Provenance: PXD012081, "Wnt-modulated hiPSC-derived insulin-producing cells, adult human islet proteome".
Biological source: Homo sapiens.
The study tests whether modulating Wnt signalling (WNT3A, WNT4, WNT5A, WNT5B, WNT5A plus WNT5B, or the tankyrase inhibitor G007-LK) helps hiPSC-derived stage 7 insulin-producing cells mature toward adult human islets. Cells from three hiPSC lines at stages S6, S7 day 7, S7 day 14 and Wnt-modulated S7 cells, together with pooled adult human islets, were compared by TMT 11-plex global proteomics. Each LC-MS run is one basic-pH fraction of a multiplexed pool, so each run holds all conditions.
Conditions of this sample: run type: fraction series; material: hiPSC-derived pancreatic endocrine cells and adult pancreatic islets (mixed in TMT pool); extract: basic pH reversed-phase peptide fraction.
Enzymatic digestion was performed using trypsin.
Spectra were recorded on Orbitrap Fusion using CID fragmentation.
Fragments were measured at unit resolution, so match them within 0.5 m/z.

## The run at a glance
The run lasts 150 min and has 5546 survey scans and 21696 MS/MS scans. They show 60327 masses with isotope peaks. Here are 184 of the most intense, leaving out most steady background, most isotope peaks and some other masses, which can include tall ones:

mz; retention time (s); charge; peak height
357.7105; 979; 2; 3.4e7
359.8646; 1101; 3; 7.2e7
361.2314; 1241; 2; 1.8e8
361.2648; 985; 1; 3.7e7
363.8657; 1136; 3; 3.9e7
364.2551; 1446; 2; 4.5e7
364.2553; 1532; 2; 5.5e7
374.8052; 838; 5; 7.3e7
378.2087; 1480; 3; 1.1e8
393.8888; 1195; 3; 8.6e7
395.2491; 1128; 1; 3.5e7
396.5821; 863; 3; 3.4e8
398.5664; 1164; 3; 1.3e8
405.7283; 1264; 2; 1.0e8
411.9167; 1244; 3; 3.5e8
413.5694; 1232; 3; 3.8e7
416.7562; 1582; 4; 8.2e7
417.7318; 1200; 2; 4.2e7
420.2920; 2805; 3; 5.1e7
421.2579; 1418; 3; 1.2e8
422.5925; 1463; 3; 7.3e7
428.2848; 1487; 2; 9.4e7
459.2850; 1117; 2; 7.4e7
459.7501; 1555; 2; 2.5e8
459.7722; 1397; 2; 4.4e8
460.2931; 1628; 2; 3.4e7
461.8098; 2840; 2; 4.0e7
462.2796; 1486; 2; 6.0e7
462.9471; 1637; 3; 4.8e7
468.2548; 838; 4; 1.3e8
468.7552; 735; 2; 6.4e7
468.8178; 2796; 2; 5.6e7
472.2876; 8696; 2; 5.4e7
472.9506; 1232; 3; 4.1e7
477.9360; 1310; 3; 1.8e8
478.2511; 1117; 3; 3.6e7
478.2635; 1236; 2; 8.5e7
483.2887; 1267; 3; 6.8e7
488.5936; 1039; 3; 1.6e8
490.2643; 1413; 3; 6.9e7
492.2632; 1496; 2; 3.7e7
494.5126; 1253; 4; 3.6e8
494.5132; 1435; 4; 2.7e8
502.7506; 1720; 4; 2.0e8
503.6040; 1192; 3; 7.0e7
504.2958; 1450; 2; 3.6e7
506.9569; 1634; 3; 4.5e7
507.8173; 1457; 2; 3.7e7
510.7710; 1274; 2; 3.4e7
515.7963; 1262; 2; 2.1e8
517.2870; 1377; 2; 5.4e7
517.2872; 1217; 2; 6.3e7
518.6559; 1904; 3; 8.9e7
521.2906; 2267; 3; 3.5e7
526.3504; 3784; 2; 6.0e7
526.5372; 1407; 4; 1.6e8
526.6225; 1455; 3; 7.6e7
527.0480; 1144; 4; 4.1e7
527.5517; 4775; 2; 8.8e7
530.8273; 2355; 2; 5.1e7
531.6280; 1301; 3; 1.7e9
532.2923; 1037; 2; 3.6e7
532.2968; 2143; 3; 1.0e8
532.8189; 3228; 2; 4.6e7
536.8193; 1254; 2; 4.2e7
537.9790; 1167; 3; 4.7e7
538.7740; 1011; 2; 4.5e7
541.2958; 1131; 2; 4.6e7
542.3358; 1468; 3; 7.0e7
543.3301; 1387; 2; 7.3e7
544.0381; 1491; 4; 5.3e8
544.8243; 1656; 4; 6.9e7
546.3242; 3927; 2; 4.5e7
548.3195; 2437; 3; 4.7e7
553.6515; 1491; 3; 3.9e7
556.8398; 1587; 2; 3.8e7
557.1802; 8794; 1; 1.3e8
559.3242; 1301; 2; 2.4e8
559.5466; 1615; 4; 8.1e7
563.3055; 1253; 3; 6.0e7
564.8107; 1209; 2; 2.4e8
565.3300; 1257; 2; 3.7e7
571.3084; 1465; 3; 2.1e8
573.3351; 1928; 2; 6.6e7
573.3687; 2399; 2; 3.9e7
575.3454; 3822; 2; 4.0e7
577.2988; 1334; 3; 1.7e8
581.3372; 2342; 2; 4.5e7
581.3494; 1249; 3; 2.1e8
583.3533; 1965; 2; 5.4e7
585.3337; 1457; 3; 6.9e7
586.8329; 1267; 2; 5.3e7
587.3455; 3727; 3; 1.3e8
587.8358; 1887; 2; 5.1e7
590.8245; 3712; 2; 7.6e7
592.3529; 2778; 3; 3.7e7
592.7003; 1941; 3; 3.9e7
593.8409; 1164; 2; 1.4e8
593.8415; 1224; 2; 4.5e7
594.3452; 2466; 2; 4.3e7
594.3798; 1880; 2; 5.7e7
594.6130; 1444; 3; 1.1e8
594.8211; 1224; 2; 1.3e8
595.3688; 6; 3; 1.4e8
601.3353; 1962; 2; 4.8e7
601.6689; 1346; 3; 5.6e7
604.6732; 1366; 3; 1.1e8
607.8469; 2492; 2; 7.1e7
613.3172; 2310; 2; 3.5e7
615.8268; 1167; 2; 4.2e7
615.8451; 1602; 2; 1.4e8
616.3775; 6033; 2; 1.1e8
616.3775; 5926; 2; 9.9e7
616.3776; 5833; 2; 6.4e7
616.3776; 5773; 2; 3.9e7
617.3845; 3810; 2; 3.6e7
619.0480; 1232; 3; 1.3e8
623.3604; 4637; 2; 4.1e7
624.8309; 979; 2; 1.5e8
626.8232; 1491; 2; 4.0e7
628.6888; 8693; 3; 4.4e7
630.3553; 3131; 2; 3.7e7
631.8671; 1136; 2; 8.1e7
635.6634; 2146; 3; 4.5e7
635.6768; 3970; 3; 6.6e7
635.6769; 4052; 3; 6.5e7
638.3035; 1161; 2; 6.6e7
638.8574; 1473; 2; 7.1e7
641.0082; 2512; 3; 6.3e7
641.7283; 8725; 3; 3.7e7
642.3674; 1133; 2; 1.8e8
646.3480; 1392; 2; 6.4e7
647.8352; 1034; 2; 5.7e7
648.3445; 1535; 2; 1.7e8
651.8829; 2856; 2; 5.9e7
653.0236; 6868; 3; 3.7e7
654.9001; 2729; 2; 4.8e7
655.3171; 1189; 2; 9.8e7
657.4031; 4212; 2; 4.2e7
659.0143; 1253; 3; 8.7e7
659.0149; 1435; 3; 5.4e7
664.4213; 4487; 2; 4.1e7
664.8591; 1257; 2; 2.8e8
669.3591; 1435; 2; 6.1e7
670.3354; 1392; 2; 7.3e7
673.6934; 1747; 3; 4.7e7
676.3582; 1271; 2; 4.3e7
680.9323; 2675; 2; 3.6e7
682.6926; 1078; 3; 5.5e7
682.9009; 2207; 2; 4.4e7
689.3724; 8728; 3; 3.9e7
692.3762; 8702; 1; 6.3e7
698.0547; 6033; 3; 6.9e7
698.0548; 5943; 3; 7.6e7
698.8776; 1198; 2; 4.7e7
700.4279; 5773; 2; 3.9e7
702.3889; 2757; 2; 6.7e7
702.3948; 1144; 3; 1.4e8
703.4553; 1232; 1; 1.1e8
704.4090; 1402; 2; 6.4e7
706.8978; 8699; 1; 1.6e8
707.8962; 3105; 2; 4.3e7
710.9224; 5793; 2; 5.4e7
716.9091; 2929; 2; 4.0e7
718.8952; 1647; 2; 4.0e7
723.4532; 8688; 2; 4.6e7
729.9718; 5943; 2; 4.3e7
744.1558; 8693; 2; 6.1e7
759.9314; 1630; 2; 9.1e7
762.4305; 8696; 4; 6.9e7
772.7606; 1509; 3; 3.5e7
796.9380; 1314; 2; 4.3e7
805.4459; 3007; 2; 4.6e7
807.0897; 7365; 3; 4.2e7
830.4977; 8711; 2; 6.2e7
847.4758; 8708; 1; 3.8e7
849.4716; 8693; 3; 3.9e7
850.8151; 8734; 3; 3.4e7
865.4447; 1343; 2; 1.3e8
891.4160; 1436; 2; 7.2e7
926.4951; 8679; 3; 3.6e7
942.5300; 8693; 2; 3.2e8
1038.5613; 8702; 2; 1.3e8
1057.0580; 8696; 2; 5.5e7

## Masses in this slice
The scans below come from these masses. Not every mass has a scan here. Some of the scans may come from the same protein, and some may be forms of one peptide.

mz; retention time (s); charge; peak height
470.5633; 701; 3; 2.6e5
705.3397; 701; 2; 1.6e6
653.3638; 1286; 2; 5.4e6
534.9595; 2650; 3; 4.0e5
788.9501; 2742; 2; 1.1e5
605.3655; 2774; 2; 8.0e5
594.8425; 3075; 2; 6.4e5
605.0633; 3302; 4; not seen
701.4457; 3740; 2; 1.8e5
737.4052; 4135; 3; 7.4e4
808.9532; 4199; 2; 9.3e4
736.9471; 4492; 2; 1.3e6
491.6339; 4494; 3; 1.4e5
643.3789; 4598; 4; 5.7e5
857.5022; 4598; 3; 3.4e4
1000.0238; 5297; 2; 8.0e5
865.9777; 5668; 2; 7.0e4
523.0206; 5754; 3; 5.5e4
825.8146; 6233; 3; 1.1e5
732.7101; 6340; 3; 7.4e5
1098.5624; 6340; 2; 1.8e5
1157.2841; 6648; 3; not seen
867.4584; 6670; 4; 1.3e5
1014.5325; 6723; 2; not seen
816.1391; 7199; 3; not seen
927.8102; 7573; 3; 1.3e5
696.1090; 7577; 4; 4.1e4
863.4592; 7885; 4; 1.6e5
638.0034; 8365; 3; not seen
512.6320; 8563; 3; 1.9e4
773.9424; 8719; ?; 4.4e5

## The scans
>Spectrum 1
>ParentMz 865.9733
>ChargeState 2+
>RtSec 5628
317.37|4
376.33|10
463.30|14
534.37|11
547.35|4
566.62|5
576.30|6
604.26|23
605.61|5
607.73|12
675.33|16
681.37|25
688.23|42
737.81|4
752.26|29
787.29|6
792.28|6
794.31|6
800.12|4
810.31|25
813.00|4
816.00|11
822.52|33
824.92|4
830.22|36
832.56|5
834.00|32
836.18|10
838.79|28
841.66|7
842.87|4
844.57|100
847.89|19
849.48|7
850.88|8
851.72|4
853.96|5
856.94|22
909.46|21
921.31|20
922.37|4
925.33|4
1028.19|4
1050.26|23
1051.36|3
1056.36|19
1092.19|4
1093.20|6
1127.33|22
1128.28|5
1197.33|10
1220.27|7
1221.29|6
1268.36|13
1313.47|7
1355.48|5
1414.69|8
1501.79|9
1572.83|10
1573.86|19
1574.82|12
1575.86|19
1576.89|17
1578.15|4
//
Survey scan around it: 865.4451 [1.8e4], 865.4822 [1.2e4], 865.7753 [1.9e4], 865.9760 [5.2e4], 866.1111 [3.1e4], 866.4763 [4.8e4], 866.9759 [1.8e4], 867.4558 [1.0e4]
Candidate: (+229.16)-STGEAFVQ(+0.98)FASK(+229.16) (near certain)
From: Heterogeneous nuclear ribonucleoprotein H3 (HNRNPH3, P31942)
Assigned peaks:
822.52 b6
681.37 y4
810.31 y5
1050.26 b8
604.26 b4
856.94 p-H2O 2+
1127.33 y8
909.46 y6
921.31 b7
1056.36 y7
675.33 b5
463.30 y2
1268.36 b10
534.37 y3
1197.33 b9
376.33 y1
1414.69 y11
1313.47 y10
794.31 a6
576.30 a4
792.28 y5-H2O
1128.28 y8 isotope
1355.48 b11
922.37 b7 isotope
1051.36 b8 isotope

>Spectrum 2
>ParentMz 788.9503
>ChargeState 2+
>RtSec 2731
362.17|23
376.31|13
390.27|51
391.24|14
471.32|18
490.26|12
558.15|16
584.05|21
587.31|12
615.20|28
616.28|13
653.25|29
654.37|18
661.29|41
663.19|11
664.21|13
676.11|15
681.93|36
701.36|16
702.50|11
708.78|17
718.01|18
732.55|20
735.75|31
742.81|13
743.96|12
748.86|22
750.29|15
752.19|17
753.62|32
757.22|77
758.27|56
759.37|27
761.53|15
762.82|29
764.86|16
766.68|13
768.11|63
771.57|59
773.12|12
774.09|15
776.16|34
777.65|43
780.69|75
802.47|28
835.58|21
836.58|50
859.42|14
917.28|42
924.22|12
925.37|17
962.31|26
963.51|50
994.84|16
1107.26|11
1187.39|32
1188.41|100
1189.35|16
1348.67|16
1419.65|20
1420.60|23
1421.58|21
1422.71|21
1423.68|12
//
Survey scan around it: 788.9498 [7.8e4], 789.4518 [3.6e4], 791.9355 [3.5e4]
Candidate: (+229.16)-C(+57.02)PQPLVYNK(+229.16) (near certain)
From: Receptor tyrosine-protein kinase erbB-3 (ERBB3, P21860)
Assigned peaks:
780.69 p-NH3 2+
390.27 b1
1187.39 y8
653.25 y3
615.20 b3
962.31 y6
362.17 a1
752.19 y4
391.24 b1 isotope
616.28 b3 isotope
376.31 y1
490.26 y2
924.22 b6
587.31 a3

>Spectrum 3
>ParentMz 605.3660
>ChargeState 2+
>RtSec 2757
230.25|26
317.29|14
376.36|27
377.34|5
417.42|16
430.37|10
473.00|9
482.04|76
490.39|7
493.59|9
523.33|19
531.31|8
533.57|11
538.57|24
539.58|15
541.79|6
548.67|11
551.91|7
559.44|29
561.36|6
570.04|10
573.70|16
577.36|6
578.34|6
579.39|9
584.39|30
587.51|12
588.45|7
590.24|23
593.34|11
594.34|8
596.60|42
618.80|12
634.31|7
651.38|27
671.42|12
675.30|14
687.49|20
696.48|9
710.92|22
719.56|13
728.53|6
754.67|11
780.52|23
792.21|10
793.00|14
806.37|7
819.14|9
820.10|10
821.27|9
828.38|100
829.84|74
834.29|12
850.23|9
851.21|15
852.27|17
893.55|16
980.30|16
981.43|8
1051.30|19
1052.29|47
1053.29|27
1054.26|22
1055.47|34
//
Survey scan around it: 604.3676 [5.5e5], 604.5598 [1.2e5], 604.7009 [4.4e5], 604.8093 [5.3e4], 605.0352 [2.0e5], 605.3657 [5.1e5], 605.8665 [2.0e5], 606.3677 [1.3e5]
Candidate: none found

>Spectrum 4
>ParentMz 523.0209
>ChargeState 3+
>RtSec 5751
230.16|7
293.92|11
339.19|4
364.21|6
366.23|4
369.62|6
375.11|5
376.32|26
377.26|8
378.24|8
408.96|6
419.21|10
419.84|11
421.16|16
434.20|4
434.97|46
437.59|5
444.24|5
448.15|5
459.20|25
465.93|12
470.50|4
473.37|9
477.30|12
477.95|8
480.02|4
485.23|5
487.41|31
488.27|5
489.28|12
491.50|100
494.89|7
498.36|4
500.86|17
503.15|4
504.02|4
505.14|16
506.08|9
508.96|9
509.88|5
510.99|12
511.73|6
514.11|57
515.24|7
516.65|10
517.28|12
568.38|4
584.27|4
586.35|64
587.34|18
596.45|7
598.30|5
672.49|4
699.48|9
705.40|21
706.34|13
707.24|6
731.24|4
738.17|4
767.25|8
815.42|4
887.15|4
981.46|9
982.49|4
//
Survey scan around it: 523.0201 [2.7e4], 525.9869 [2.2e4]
Candidate: (+229.16)-RLQQLLPLK(+229.16) (likely)
From: Vitamin K-dependent gamma-carboxylase (GGCX, P38435), if the peptide is right
Assigned peaks:
491.50 b6 2+
586.35 y3
434.97 b5 2+
376.32 y1
587.34 y3 isotope
489.28 y2
517.28 p-H2O 3+
293.92 y3 2+
981.46 b6
699.48 y4
377.26 y1 isotope
596.45 b8 2+
568.38 y3-H2O
982.49 b6 isotope

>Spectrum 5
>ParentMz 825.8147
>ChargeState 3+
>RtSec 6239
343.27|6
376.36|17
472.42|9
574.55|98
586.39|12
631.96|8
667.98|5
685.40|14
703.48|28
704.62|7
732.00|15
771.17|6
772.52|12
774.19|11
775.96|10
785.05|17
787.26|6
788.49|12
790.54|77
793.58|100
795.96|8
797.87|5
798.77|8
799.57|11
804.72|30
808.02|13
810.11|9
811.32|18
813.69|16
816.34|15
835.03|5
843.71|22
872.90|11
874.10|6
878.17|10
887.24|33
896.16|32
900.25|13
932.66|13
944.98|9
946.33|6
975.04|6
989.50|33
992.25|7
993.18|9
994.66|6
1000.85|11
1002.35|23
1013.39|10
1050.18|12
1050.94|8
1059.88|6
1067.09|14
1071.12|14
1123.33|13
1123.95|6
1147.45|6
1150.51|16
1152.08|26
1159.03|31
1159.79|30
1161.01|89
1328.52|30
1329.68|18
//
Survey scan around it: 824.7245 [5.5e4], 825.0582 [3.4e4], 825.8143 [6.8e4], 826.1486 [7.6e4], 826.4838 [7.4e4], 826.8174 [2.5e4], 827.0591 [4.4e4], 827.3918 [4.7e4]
Candidate: (+229.16)-LENVSQLSLDK(+229.16)SPTEK(+229.16) (near certain)
From: Poly(ADP-ribose) glycohydrolase (PARG, Q86W56)
Assigned peaks:
574.55 y6 2+
790.54 y5
887.24 b12 2+
896.16 y12 2+
703.48 y4
843.71 b11 2+ or y11-H2O 2+
376.36 y1
732.00 y9 2+
1067.09 y15 2+
685.40 b4
586.39 b3
772.52 b5
788.49 y10 2+
878.17 b12-H2O 2+
472.42 b2
631.96 y7 2+
704.62 y4 isotope
343.27 b1

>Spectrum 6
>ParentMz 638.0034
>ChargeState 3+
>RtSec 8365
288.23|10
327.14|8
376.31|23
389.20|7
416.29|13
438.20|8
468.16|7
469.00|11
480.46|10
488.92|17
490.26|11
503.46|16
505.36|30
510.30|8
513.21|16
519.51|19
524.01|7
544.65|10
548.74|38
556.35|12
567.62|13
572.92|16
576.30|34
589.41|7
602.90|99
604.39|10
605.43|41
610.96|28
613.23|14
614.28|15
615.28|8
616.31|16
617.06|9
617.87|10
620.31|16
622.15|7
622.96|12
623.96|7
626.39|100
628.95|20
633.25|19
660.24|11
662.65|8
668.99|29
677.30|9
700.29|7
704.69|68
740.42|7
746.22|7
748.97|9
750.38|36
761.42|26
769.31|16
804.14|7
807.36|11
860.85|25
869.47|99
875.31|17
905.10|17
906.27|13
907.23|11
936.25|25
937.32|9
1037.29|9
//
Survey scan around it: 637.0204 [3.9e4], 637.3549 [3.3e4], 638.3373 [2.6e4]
Candidate: (+229.16)-FLLFGETNQGC(+57.02)QIR (near certain)
From: Hepatic triacylglycerol lipase (LIPC, P11150)
Assigned peaks:
869.47 b13 2+
750.38 b4
576.30 y4 or b8 2+
668.99 b10 2+
761.42 y6
519.51 b7 2+
633.25 y5
875.31 y7
488.92 y8 2+
416.29 y3
490.26 b2
807.36 b5
288.23 y2
748.97 b11 2+
438.20 y7 2+
510.30 b7-H2O 2+

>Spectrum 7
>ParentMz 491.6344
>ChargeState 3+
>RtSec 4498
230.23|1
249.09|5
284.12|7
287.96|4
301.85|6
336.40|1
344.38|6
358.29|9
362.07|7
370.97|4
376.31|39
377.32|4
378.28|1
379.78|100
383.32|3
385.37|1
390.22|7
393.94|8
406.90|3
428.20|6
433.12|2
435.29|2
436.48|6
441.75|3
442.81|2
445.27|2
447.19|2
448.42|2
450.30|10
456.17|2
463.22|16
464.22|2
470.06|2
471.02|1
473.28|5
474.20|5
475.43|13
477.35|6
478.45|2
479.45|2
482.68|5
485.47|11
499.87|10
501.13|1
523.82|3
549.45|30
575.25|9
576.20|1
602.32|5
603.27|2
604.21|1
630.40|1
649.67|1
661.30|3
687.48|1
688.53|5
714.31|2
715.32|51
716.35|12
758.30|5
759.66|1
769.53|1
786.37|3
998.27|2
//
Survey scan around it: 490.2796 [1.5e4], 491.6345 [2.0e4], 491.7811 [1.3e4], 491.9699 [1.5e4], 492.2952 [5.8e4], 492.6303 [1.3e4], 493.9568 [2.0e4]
Candidate: (+229.16)-QPFLPGEVK(+229.16) (near certain)
From: Cyclin-dependent kinase 11B (CDK11B, P21127) (or a close relative)
Assigned peaks:
379.78 y5 2+
715.32 b4
376.31 y1
549.45 b8 2+
475.43 y2
716.35 b4 isotope
499.87 b7 2+
358.29 b1 or b4 2+
436.48 y6 2+
602.32 b3
377.32 y1 isotope
406.90 b5 2+
661.30 y4
435.29 b6 2+
603.27 b3 isotope

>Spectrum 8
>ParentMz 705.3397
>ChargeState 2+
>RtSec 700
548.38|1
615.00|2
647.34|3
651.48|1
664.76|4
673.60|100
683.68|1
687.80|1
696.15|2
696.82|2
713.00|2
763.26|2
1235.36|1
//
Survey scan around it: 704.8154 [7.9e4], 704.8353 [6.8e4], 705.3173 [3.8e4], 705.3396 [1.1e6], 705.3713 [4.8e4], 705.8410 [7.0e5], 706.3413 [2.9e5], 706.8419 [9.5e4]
Candidate: (+229.16)-SAC(+57.02)VPNM(+15.99)TER (very likely)
From: Isoform 3 of Retrotransposon-derived protein PEG10 (PEG10, Q86TG7-3) (or a close relative)
Assigned peaks:
647.34 b4

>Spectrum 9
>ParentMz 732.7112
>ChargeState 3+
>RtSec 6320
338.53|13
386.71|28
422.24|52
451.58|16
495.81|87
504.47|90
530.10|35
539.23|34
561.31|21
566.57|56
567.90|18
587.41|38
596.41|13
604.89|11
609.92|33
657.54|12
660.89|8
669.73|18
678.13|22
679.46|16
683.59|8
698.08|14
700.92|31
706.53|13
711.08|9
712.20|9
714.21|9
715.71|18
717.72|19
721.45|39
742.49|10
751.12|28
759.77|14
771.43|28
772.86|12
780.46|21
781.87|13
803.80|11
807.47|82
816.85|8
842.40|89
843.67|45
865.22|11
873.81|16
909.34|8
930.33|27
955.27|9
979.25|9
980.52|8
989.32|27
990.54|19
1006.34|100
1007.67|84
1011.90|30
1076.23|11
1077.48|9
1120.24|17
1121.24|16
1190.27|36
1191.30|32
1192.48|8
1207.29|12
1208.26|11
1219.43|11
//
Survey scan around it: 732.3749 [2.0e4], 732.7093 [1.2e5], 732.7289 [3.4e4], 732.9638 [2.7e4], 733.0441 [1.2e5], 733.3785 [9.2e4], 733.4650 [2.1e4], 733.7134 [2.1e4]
Candidate: (+229.16)-AVEQGGAFSNPETLDLYR (near certain)
From: Acetoacetyl-CoA synthetase (AACS, Q86V21)
Assigned peaks:
1006.34 y8
842.40 b7
539.23 b9 2+
1011.90 b17 2+
771.43 b6
989.32 b8 or y8-NH3
678.13 y11 2+
780.46 y6
679.46 y5
714.21 b5
909.34 y7

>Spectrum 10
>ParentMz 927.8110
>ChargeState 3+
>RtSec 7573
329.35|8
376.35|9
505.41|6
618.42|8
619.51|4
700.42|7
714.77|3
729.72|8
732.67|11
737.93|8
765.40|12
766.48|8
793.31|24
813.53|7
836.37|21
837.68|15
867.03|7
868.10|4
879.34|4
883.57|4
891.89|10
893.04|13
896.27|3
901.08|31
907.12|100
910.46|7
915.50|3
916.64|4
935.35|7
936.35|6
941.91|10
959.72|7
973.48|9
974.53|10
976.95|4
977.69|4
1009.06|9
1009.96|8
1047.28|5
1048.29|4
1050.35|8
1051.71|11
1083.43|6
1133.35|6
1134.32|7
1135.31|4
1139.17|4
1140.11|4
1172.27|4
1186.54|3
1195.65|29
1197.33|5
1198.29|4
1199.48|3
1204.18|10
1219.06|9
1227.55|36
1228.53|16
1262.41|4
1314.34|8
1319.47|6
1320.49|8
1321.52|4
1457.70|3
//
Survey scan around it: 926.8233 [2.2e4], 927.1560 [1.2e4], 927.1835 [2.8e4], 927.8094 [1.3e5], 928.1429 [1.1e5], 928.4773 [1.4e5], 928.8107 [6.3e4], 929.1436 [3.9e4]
Candidate: (+229.16)-VPC(+57.02)NTVFGSQHQM(+15.99)DVAFLEK(+229.16) (near certain)
From: Pyridoxal-dependent decarboxylase domain-containing protein 1 (PDXDC1, Q6P996)
Assigned peaks:
1227.55 y19 2+
793.31 b12 2+
836.37 y5
765.40 y4
732.67 y17 3+
941.91 y14 2+
376.35 y1
1009.06 b16 2+
973.48 b15 2+
1050.35 y7
618.42 y3
329.35 b1
766.48 y4 isotope
700.42 b4
935.35 y6
1319.47 b10
505.41 y2
1139.17 b18 2+
619.51 y3 isotope

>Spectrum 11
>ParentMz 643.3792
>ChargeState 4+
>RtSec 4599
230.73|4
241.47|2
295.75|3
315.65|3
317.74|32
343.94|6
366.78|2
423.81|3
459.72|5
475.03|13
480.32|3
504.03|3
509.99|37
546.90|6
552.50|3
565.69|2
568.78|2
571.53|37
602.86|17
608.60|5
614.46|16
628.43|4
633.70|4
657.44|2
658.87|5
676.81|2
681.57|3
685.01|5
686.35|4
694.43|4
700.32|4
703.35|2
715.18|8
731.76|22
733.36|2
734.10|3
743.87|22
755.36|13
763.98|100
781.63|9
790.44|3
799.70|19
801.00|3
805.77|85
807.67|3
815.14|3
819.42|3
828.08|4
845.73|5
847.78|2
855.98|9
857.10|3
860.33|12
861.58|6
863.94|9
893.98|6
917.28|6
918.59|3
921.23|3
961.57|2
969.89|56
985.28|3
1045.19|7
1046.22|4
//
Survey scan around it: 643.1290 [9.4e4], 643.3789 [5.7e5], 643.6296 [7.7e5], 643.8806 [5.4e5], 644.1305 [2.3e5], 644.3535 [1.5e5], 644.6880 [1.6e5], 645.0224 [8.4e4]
Candidate: (+229.16)-IMQEEGQPLK(+229.16)LPDTK(+229.16)R (near certain)
From: PAT complex subunit CCDC47 (CCDC47, Q96A33)
Assigned peaks:
763.98 y9 2+
969.89 b13 2+
571.53 b8 2+
799.70 b15 3+
860.33 b5
855.98 y11 2+
863.94 b11 2+
917.28 b6

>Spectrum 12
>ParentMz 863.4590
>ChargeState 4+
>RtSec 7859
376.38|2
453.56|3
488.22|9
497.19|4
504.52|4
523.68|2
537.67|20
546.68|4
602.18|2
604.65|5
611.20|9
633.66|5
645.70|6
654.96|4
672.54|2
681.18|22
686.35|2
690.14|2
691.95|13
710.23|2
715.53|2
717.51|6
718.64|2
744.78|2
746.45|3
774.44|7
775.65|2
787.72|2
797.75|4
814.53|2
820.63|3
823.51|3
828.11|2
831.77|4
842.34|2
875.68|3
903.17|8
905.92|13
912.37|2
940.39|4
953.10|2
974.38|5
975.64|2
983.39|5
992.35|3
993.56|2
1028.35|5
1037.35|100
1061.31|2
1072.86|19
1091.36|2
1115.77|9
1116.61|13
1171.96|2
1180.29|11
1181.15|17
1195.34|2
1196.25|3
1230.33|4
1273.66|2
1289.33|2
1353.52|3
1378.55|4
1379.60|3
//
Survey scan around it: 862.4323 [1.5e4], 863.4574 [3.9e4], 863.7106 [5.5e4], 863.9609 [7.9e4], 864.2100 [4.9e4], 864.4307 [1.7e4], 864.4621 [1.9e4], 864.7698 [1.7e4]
Candidate: (+229.16)-TSSVLGMSVESAPAVEEEK(+229.16)GEELEQK(+229.16) (near certain)
From: TP53-binding protein 1 (TP53BP1, Q12888)
Assigned peaks:
1037.35 y14 2+
1072.86 y15 2+
905.92 b7
691.95 y14 3+
611.20 b10 2+
717.51 b5
604.65 b4
633.66 y3
504.52 y2
1230.33 y18 2+
875.68 y5
1353.52 b22 2+
376.38 y1
718.64 b5 isotope

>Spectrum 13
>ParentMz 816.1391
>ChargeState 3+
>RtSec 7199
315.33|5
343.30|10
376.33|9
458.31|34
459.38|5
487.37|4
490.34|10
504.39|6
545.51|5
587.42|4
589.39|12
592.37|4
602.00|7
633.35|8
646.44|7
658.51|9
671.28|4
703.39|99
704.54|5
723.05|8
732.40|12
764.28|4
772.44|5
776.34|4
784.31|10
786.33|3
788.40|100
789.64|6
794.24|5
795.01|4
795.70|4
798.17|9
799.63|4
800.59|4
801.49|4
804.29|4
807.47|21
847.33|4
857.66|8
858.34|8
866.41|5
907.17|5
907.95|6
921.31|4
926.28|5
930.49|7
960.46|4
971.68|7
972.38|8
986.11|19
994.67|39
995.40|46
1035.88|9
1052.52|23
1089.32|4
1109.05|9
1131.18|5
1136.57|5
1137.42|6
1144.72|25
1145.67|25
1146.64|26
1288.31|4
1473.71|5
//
Candidate: (+229.16)-LN(+0.98)EQASEEILK(+229.16)VEQK(+229.16) (near certain)
From: Protein SET (SET, Q01105)
Assigned peaks:
995.40 y13 2+
458.31 b2
1052.52 y14 2+
986.11 y13-H2O 2+
732.40 y4
343.30 b1
376.33 y1
658.51 y7 2+
1035.88 b14 2+
633.35 y3
723.05 y8 2+
972.38 b13 2+
858.34 b11 2+
930.49 y12 2+
602.00 y6 2+
504.39 y2
315.33 a1
545.51 y5 2+
459.38 b2 isotope
487.37 y2-NH3
587.42 b3
786.33 b5

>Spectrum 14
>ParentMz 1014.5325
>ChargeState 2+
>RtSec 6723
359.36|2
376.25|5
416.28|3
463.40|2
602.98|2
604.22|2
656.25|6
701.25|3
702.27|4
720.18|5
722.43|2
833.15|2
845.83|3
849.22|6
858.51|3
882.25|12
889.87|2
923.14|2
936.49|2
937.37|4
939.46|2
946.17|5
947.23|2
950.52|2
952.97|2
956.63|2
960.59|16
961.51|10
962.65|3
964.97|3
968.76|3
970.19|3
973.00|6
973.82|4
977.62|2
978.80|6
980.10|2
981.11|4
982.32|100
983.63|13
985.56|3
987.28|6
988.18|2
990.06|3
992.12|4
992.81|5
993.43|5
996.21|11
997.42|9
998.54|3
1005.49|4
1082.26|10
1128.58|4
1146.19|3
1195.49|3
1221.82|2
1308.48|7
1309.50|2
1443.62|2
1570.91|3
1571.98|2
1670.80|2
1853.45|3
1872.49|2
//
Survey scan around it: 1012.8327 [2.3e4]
Candidate: (+229.16)-EVM(+15.99)DLITVC(+57.02)C(+57.02)VSK(+229.16) (near certain)
From: Exportin-5 (XPO5, Q9HAV4)
Assigned peaks:
882.25 y5
1082.26 y7
1308.48 y9
946.17 b6
720.18 b4
376.25 y1
1005.49 p-H2O 2+
1128.58 b8-H2O
702.27 b4-H2O
1195.49 y8
1309.50 y9 isotope
833.15 b5
722.43 y4
947.23 b6 isotope

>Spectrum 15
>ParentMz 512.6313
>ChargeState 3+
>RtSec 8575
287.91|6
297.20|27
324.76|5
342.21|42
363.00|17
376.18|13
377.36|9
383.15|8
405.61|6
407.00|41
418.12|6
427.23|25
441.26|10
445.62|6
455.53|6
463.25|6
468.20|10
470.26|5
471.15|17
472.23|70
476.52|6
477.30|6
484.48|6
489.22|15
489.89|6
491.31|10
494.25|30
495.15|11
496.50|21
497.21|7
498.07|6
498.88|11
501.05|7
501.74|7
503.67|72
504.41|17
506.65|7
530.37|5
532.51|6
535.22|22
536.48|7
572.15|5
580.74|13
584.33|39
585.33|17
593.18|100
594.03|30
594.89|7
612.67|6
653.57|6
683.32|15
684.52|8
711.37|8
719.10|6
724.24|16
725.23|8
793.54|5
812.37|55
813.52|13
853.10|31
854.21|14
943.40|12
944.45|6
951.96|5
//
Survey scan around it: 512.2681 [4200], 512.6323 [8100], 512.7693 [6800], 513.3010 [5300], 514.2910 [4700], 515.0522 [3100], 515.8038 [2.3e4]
Candidate: (+229.16)-GVLLAEMVFATR (near certain)
From: WD repeat-containing protein 81 (WDR81, Q562E7)
Assigned peaks:
593.18 y5
472.23 b7 2+
812.37 b6
342.21 b5 2+
407.00 b6 2+
584.33 a4
594.03 y5 isotope
494.25 y4
297.20 y5 2+
427.23 y7 2+
363.00 y6 2+
471.15 a3
724.24 y6
683.32 b5
813.52 b6 isotope
943.40 b7
495.15 y4 isotope
725.23 y6 isotope
944.45 b7 isotope

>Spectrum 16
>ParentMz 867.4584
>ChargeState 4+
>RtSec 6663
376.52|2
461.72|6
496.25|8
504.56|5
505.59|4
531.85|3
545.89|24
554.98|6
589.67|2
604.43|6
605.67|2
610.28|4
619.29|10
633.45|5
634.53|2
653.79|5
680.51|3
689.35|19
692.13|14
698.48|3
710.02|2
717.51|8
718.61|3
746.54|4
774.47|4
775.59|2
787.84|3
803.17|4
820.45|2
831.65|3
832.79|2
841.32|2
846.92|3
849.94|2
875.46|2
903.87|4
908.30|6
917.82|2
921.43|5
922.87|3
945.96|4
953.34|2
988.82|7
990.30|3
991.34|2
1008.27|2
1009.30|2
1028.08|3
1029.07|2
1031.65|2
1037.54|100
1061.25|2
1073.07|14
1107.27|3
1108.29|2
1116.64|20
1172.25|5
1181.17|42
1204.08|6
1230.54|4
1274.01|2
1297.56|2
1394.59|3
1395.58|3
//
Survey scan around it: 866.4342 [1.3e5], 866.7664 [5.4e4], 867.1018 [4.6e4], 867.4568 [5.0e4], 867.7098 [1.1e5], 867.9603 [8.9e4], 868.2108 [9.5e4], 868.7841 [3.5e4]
Relative to scan 12, the neutral mass is about 16.00 Da heavier. Recurring here: scan 12's b4, b5, y1, y2, y3, y14 2+, y14 3+ and y15 2+. Moved by the same mass, divided by the ion's charge: scan 12's b7 to 921.43, b10 2+ to 619.29.
Candidate: (+229.16)-TSSVLGM(+15.99)SVESAPAVEEEK(+229.16)GEELEQK(+229.16) (near certain)
From: TP53-binding protein 1 (TP53BP1, Q12888)
Assigned peaks:
1037.54 y14 2+
692.13 y14 3+
1073.07 y15 2+
619.29 b10 2+
717.51 b5
988.82 y13 2+
604.43 b4
504.56 y2
633.45 y3
921.43 b7
718.61 b5 isotope
831.65 b15 2+
376.52 y1
1274.01 y19 2+
634.53 y3 isotope

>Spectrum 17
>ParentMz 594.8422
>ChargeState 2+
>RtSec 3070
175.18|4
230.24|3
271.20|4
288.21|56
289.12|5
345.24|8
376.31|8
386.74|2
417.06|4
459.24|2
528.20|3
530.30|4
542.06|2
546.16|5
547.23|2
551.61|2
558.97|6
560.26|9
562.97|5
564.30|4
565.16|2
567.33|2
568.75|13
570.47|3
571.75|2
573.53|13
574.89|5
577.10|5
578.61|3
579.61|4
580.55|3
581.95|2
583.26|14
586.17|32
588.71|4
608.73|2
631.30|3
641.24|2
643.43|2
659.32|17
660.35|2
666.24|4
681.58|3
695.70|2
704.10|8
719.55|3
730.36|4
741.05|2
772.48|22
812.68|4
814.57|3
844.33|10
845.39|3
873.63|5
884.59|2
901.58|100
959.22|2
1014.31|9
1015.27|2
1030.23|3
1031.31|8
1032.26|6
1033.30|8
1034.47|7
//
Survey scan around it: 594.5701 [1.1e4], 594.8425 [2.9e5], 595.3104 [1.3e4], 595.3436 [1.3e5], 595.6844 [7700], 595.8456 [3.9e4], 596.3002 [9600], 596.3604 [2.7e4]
Candidate: (+229.16)-DNSILEIR (near certain)
From: Leucine-rich repeat transmembrane protein FLRT3 (FLRT3, Q9NZU0) (or a close relative)
Assigned peaks:
901.58 b6
288.21 y2
586.17 p-H2O 2+
772.48 b5
659.32 b4
844.33 y7
1014.31 b7
345.24 b1
546.16 b3
271.20 y2-NH3
530.30 y4
175.18 y1
730.36 y6
528.20 b3-H2O
845.39 y7 isotope
459.24 b2
643.43 y5
660.35 b4 isotope
1015.27 b7 isotope
884.59 b6-NH3
547.23 b3 isotope
641.24 b4-H2O

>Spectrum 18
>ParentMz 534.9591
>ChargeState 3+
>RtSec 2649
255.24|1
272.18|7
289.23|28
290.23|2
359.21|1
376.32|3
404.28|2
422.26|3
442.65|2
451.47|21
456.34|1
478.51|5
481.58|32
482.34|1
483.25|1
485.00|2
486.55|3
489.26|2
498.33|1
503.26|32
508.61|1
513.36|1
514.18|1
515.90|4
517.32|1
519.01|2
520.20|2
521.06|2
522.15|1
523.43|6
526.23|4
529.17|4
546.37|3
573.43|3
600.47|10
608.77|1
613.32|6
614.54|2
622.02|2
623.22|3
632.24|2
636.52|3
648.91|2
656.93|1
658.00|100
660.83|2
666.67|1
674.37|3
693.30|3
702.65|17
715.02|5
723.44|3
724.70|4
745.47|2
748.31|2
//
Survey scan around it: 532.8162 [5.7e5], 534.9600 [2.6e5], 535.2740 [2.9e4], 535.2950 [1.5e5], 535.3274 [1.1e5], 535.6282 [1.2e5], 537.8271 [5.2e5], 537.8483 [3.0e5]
Candidate: (+229.16)-TIEELRLDDNR (likely); or (+229.16)-TLEELRLDDNR (long shot)
Leucine and isoleucine cannot be told apart here.
From: Leucine-rich repeat transmembrane protein FLRT3 (FLRT3, Q9NZU0) (or a close relative)
Assigned peaks (best match):
658.00 b9 2+
289.23 y2
451.47 y7 2+
702.65 b4
600.47 b8 2+
272.18 y2-NH3
715.02 b10 2+
515.90 y8 2+
486.55 b6 2+
573.43 b3
404.28 y3

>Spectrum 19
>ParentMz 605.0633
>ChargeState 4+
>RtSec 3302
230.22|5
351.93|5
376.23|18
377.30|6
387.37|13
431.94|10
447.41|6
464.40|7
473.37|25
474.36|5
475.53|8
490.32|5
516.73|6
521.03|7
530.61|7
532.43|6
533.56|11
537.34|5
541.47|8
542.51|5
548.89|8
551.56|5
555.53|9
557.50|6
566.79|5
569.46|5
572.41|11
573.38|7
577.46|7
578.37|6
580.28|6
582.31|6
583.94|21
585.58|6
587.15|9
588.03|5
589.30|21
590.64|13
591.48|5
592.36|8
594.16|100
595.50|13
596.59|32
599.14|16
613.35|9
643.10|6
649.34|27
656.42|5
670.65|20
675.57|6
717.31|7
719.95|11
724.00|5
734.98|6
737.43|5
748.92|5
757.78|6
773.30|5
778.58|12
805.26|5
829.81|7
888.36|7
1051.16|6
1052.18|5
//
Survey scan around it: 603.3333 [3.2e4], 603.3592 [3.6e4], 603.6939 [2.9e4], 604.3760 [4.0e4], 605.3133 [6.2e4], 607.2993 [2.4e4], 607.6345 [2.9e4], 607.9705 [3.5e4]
Candidate: (+229.16)-EM(+15.99)QDLSEFC(+57.02)SDK(+229.16)PK(+229.16) (near certain)
From: PAT complex subunit CCDC47 (CCDC47, Q96A33)
Assigned peaks:
596.59 y6 2+
473.37 y2
670.65 y7 2+
376.23 y1
595.50 y11 3+
778.58 y9 2+
431.94 b5 2+
613.35 b8 2+
734.98 y8 2+
377.30 y1 isotope
474.36 y2 isotope

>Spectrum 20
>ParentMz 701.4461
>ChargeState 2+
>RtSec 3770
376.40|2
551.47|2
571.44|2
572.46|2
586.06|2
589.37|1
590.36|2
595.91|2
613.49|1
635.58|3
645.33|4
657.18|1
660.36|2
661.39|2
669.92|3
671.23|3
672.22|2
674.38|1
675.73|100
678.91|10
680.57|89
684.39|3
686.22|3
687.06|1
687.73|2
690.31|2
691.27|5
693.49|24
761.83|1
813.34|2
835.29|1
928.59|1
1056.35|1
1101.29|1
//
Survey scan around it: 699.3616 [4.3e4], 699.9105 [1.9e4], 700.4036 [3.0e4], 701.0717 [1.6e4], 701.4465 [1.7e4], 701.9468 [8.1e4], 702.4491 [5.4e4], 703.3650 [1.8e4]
Candidate: no confident match

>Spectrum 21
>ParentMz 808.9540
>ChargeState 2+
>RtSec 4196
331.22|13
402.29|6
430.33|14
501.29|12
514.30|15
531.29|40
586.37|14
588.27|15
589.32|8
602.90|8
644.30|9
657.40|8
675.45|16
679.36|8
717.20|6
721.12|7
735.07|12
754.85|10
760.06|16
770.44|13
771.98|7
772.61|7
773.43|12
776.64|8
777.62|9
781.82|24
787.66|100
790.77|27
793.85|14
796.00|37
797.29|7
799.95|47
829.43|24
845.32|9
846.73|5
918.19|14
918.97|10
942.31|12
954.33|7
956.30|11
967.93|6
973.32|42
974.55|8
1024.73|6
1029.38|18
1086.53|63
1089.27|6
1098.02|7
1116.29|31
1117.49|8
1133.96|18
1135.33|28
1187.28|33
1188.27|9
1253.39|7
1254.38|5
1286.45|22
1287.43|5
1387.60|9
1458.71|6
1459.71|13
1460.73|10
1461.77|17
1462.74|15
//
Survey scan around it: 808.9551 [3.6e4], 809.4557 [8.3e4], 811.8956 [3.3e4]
Candidate: (+229.16)-TVASSLGQIPMQR (near certain)
From: Zinc finger protein 346 (ZNF346, Q9UL40)
Assigned peaks:
1086.53 b9
799.95 p-H2O 2+
973.32 b8
531.29 y4
1187.28 y11
1116.29 y10
829.43 y7
1286.45 y12
1029.38 y9
675.45 b5
588.27 b4
430.33 b2
770.44 b6-H2O
331.22 b1
942.31 y8
501.29 b3
956.30 b8-NH3
644.30 y5
1188.27 y11 isotope
845.32 b7
657.40 b5-H2O
402.29 a2
1287.43 y12 isotope

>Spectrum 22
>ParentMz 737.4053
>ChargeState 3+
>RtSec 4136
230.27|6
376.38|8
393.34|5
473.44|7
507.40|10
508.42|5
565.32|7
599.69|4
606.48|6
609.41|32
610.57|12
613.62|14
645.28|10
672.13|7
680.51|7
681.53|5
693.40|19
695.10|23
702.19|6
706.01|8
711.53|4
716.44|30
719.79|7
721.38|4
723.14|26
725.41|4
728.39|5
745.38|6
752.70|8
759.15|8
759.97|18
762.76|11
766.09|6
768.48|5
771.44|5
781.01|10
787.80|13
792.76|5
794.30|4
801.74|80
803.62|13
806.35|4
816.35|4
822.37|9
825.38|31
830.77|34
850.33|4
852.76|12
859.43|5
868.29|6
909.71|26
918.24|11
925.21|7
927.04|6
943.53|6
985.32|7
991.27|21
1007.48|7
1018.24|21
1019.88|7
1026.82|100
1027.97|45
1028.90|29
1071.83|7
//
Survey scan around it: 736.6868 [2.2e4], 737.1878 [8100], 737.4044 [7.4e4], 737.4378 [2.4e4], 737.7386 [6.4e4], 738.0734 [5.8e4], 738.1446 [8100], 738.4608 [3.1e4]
Candidate: (+229.16)-YTDATSK(+229.16)YESVMK(+229.16) (near certain)
From: DnaJ homolog subfamily C member 3 (DNAJC3, Q13217)
Assigned peaks:
801.74 y10 2+
609.41 b3
909.71 y12 2+
695.10 b8 2+
693.40 y4
613.62 b7 2+
852.76 b11 2+
610.57 b3 isotope
918.24 b12 2+
507.40 y2
822.37 y5
376.38 y1
680.51 b4
672.13 y7 2+
766.09 y9 2+
606.48 y3
393.34 b1
508.42 y2 isotope

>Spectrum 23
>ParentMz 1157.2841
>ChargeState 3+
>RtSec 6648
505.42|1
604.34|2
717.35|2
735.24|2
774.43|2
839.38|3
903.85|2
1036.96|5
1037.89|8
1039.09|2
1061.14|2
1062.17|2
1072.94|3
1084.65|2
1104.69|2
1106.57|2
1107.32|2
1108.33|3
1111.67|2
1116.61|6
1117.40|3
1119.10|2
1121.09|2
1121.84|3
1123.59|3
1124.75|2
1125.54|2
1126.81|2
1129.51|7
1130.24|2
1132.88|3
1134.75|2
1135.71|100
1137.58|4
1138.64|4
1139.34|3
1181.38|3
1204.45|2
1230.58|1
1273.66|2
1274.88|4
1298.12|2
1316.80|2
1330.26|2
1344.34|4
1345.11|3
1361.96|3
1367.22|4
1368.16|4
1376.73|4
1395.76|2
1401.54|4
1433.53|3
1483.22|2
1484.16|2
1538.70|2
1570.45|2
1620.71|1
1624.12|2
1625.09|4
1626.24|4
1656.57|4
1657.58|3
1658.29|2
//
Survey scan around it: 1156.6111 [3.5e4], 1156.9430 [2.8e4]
Candidate: (+229.16)-TSSVLGM(+15.99)SVESAPAVEEEK(+229.16)GEELEQK(+229.16) via the M+3 peak (toss-up); or (+229.16)-TSSVLGM(+15.99)SVESAPAVEEEK(+229.16)GEELEQ(+0.98)K(+229.16) via the M+2 peak (long shot)
The 1 Da shift has two readings: isotope or deamidation.
From: TP53-binding protein 1 (TP53BP1, Q12888), if the peptide is right
Assigned peaks (best match):
1376.73 b12-H2O
774.43 b6
717.35 b5
604.34 b4

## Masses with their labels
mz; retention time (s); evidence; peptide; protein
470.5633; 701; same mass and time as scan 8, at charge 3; (+229.16)-SAC(+57.02)VPNM(+15.99)TER; PEG10 (or a close relative)
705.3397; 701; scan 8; (+229.16)-SAC(+57.02)VPNM(+15.99)TER; PEG10 (or a close relative)
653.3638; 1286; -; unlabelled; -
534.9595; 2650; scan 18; (+229.16)-TIEELRLDDNR (I or L uncertain); FLRT3 (or a close relative)
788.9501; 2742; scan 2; (+229.16)-C(+57.02)PQPLVYNK(+229.16); ERBB3
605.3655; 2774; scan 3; unlabelled; -
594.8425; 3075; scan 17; (+229.16)-DNSILEIR; FLRT3 (or a close relative)
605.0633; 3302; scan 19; (+229.16)-EM(+15.99)QDLSEFC(+57.02)SDK(+229.16)PK(+229.16); CCDC47
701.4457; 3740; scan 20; unlabelled; -
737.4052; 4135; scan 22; (+229.16)-YTDATSK(+229.16)YESVMK(+229.16); DNAJC3
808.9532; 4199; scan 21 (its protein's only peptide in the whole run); (+229.16)-TVASSLGQIPMQR; ZNF346 (rests on one peptide)
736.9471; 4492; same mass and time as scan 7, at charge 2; (+229.16)-QPFLPGEVK(+229.16); CDK11B (or a close relative)
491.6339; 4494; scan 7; (+229.16)-QPFLPGEVK(+229.16); CDK11B (or a close relative)
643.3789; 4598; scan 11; (+229.16)-IMQEEGQPLK(+229.16)LPDTK(+229.16)R; CCDC47
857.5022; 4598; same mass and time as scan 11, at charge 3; (+229.16)-IMQEEGQPLK(+229.16)LPDTK(+229.16)R; CCDC47
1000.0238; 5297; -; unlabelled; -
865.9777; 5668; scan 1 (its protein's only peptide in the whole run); (+229.16)-STGEAFVQ(+0.98)FASK(+229.16); HNRNPH3 (rests on one peptide)
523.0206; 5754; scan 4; (+229.16)-RLQQLLPLK(+229.16) (uncertain); GGCX, if the peptide is right
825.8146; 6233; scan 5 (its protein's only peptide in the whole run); (+229.16)-LENVSQLSLDK(+229.16)SPTEK(+229.16); PARG (rests on one peptide)
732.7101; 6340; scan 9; (+229.16)-AVEQGGAFSNPETLDLYR; AACS
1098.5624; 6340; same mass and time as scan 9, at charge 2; (+229.16)-AVEQGGAFSNPETLDLYR; AACS
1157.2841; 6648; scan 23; (+229.16)-TSSVLGM(+15.99)SVESAPAVEEEK(+229.16)GEELEQK(+229.16) via the M+3 peak (only a guess); TP53BP1, if the peptide is right
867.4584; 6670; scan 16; (+229.16)-TSSVLGM(+15.99)SVESAPAVEEEK(+229.16)GEELEQK(+229.16); TP53BP1
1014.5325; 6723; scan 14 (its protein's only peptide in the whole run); (+229.16)-EVM(+15.99)DLITVC(+57.02)C(+57.02)VSK(+229.16); XPO5 (rests on one peptide)
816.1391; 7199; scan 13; (+229.16)-LN(+0.98)EQASEEILK(+229.16)VEQK(+229.16); SET
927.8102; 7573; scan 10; (+229.16)-VPC(+57.02)NTVFGSQHQM(+15.99)DVAFLEK(+229.16); PDXDC1
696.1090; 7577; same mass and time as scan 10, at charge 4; (+229.16)-VPC(+57.02)NTVFGSQHQM(+15.99)DVAFLEK(+229.16); PDXDC1
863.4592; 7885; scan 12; (+229.16)-TSSVLGMSVESAPAVEEEK(+229.16)GEELEQK(+229.16); TP53BP1
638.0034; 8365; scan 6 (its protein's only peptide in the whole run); (+229.16)-FLLFGETNQGC(+57.02)QIR; LIPC (rests on one peptide)
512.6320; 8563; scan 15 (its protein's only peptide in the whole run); (+229.16)-GVLLAEMVFATR; WDR81 (rests on one peptide)
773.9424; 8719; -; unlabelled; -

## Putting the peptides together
- Scans 11 and 19: 2 peptides of PAT complex subunit CCDC47 (CCDC47, Q96A33). These scans cover residues 275-288 and 342-357 of its 483 residues.
- Scans 17 and 18: 2 peptides of Leucine-rich repeat transmembrane protein FLRT3 (FLRT3, Q9NZU0). These scans cover residues 176-186 and 583-590 of its 649 residues. Each could also come from a close relative.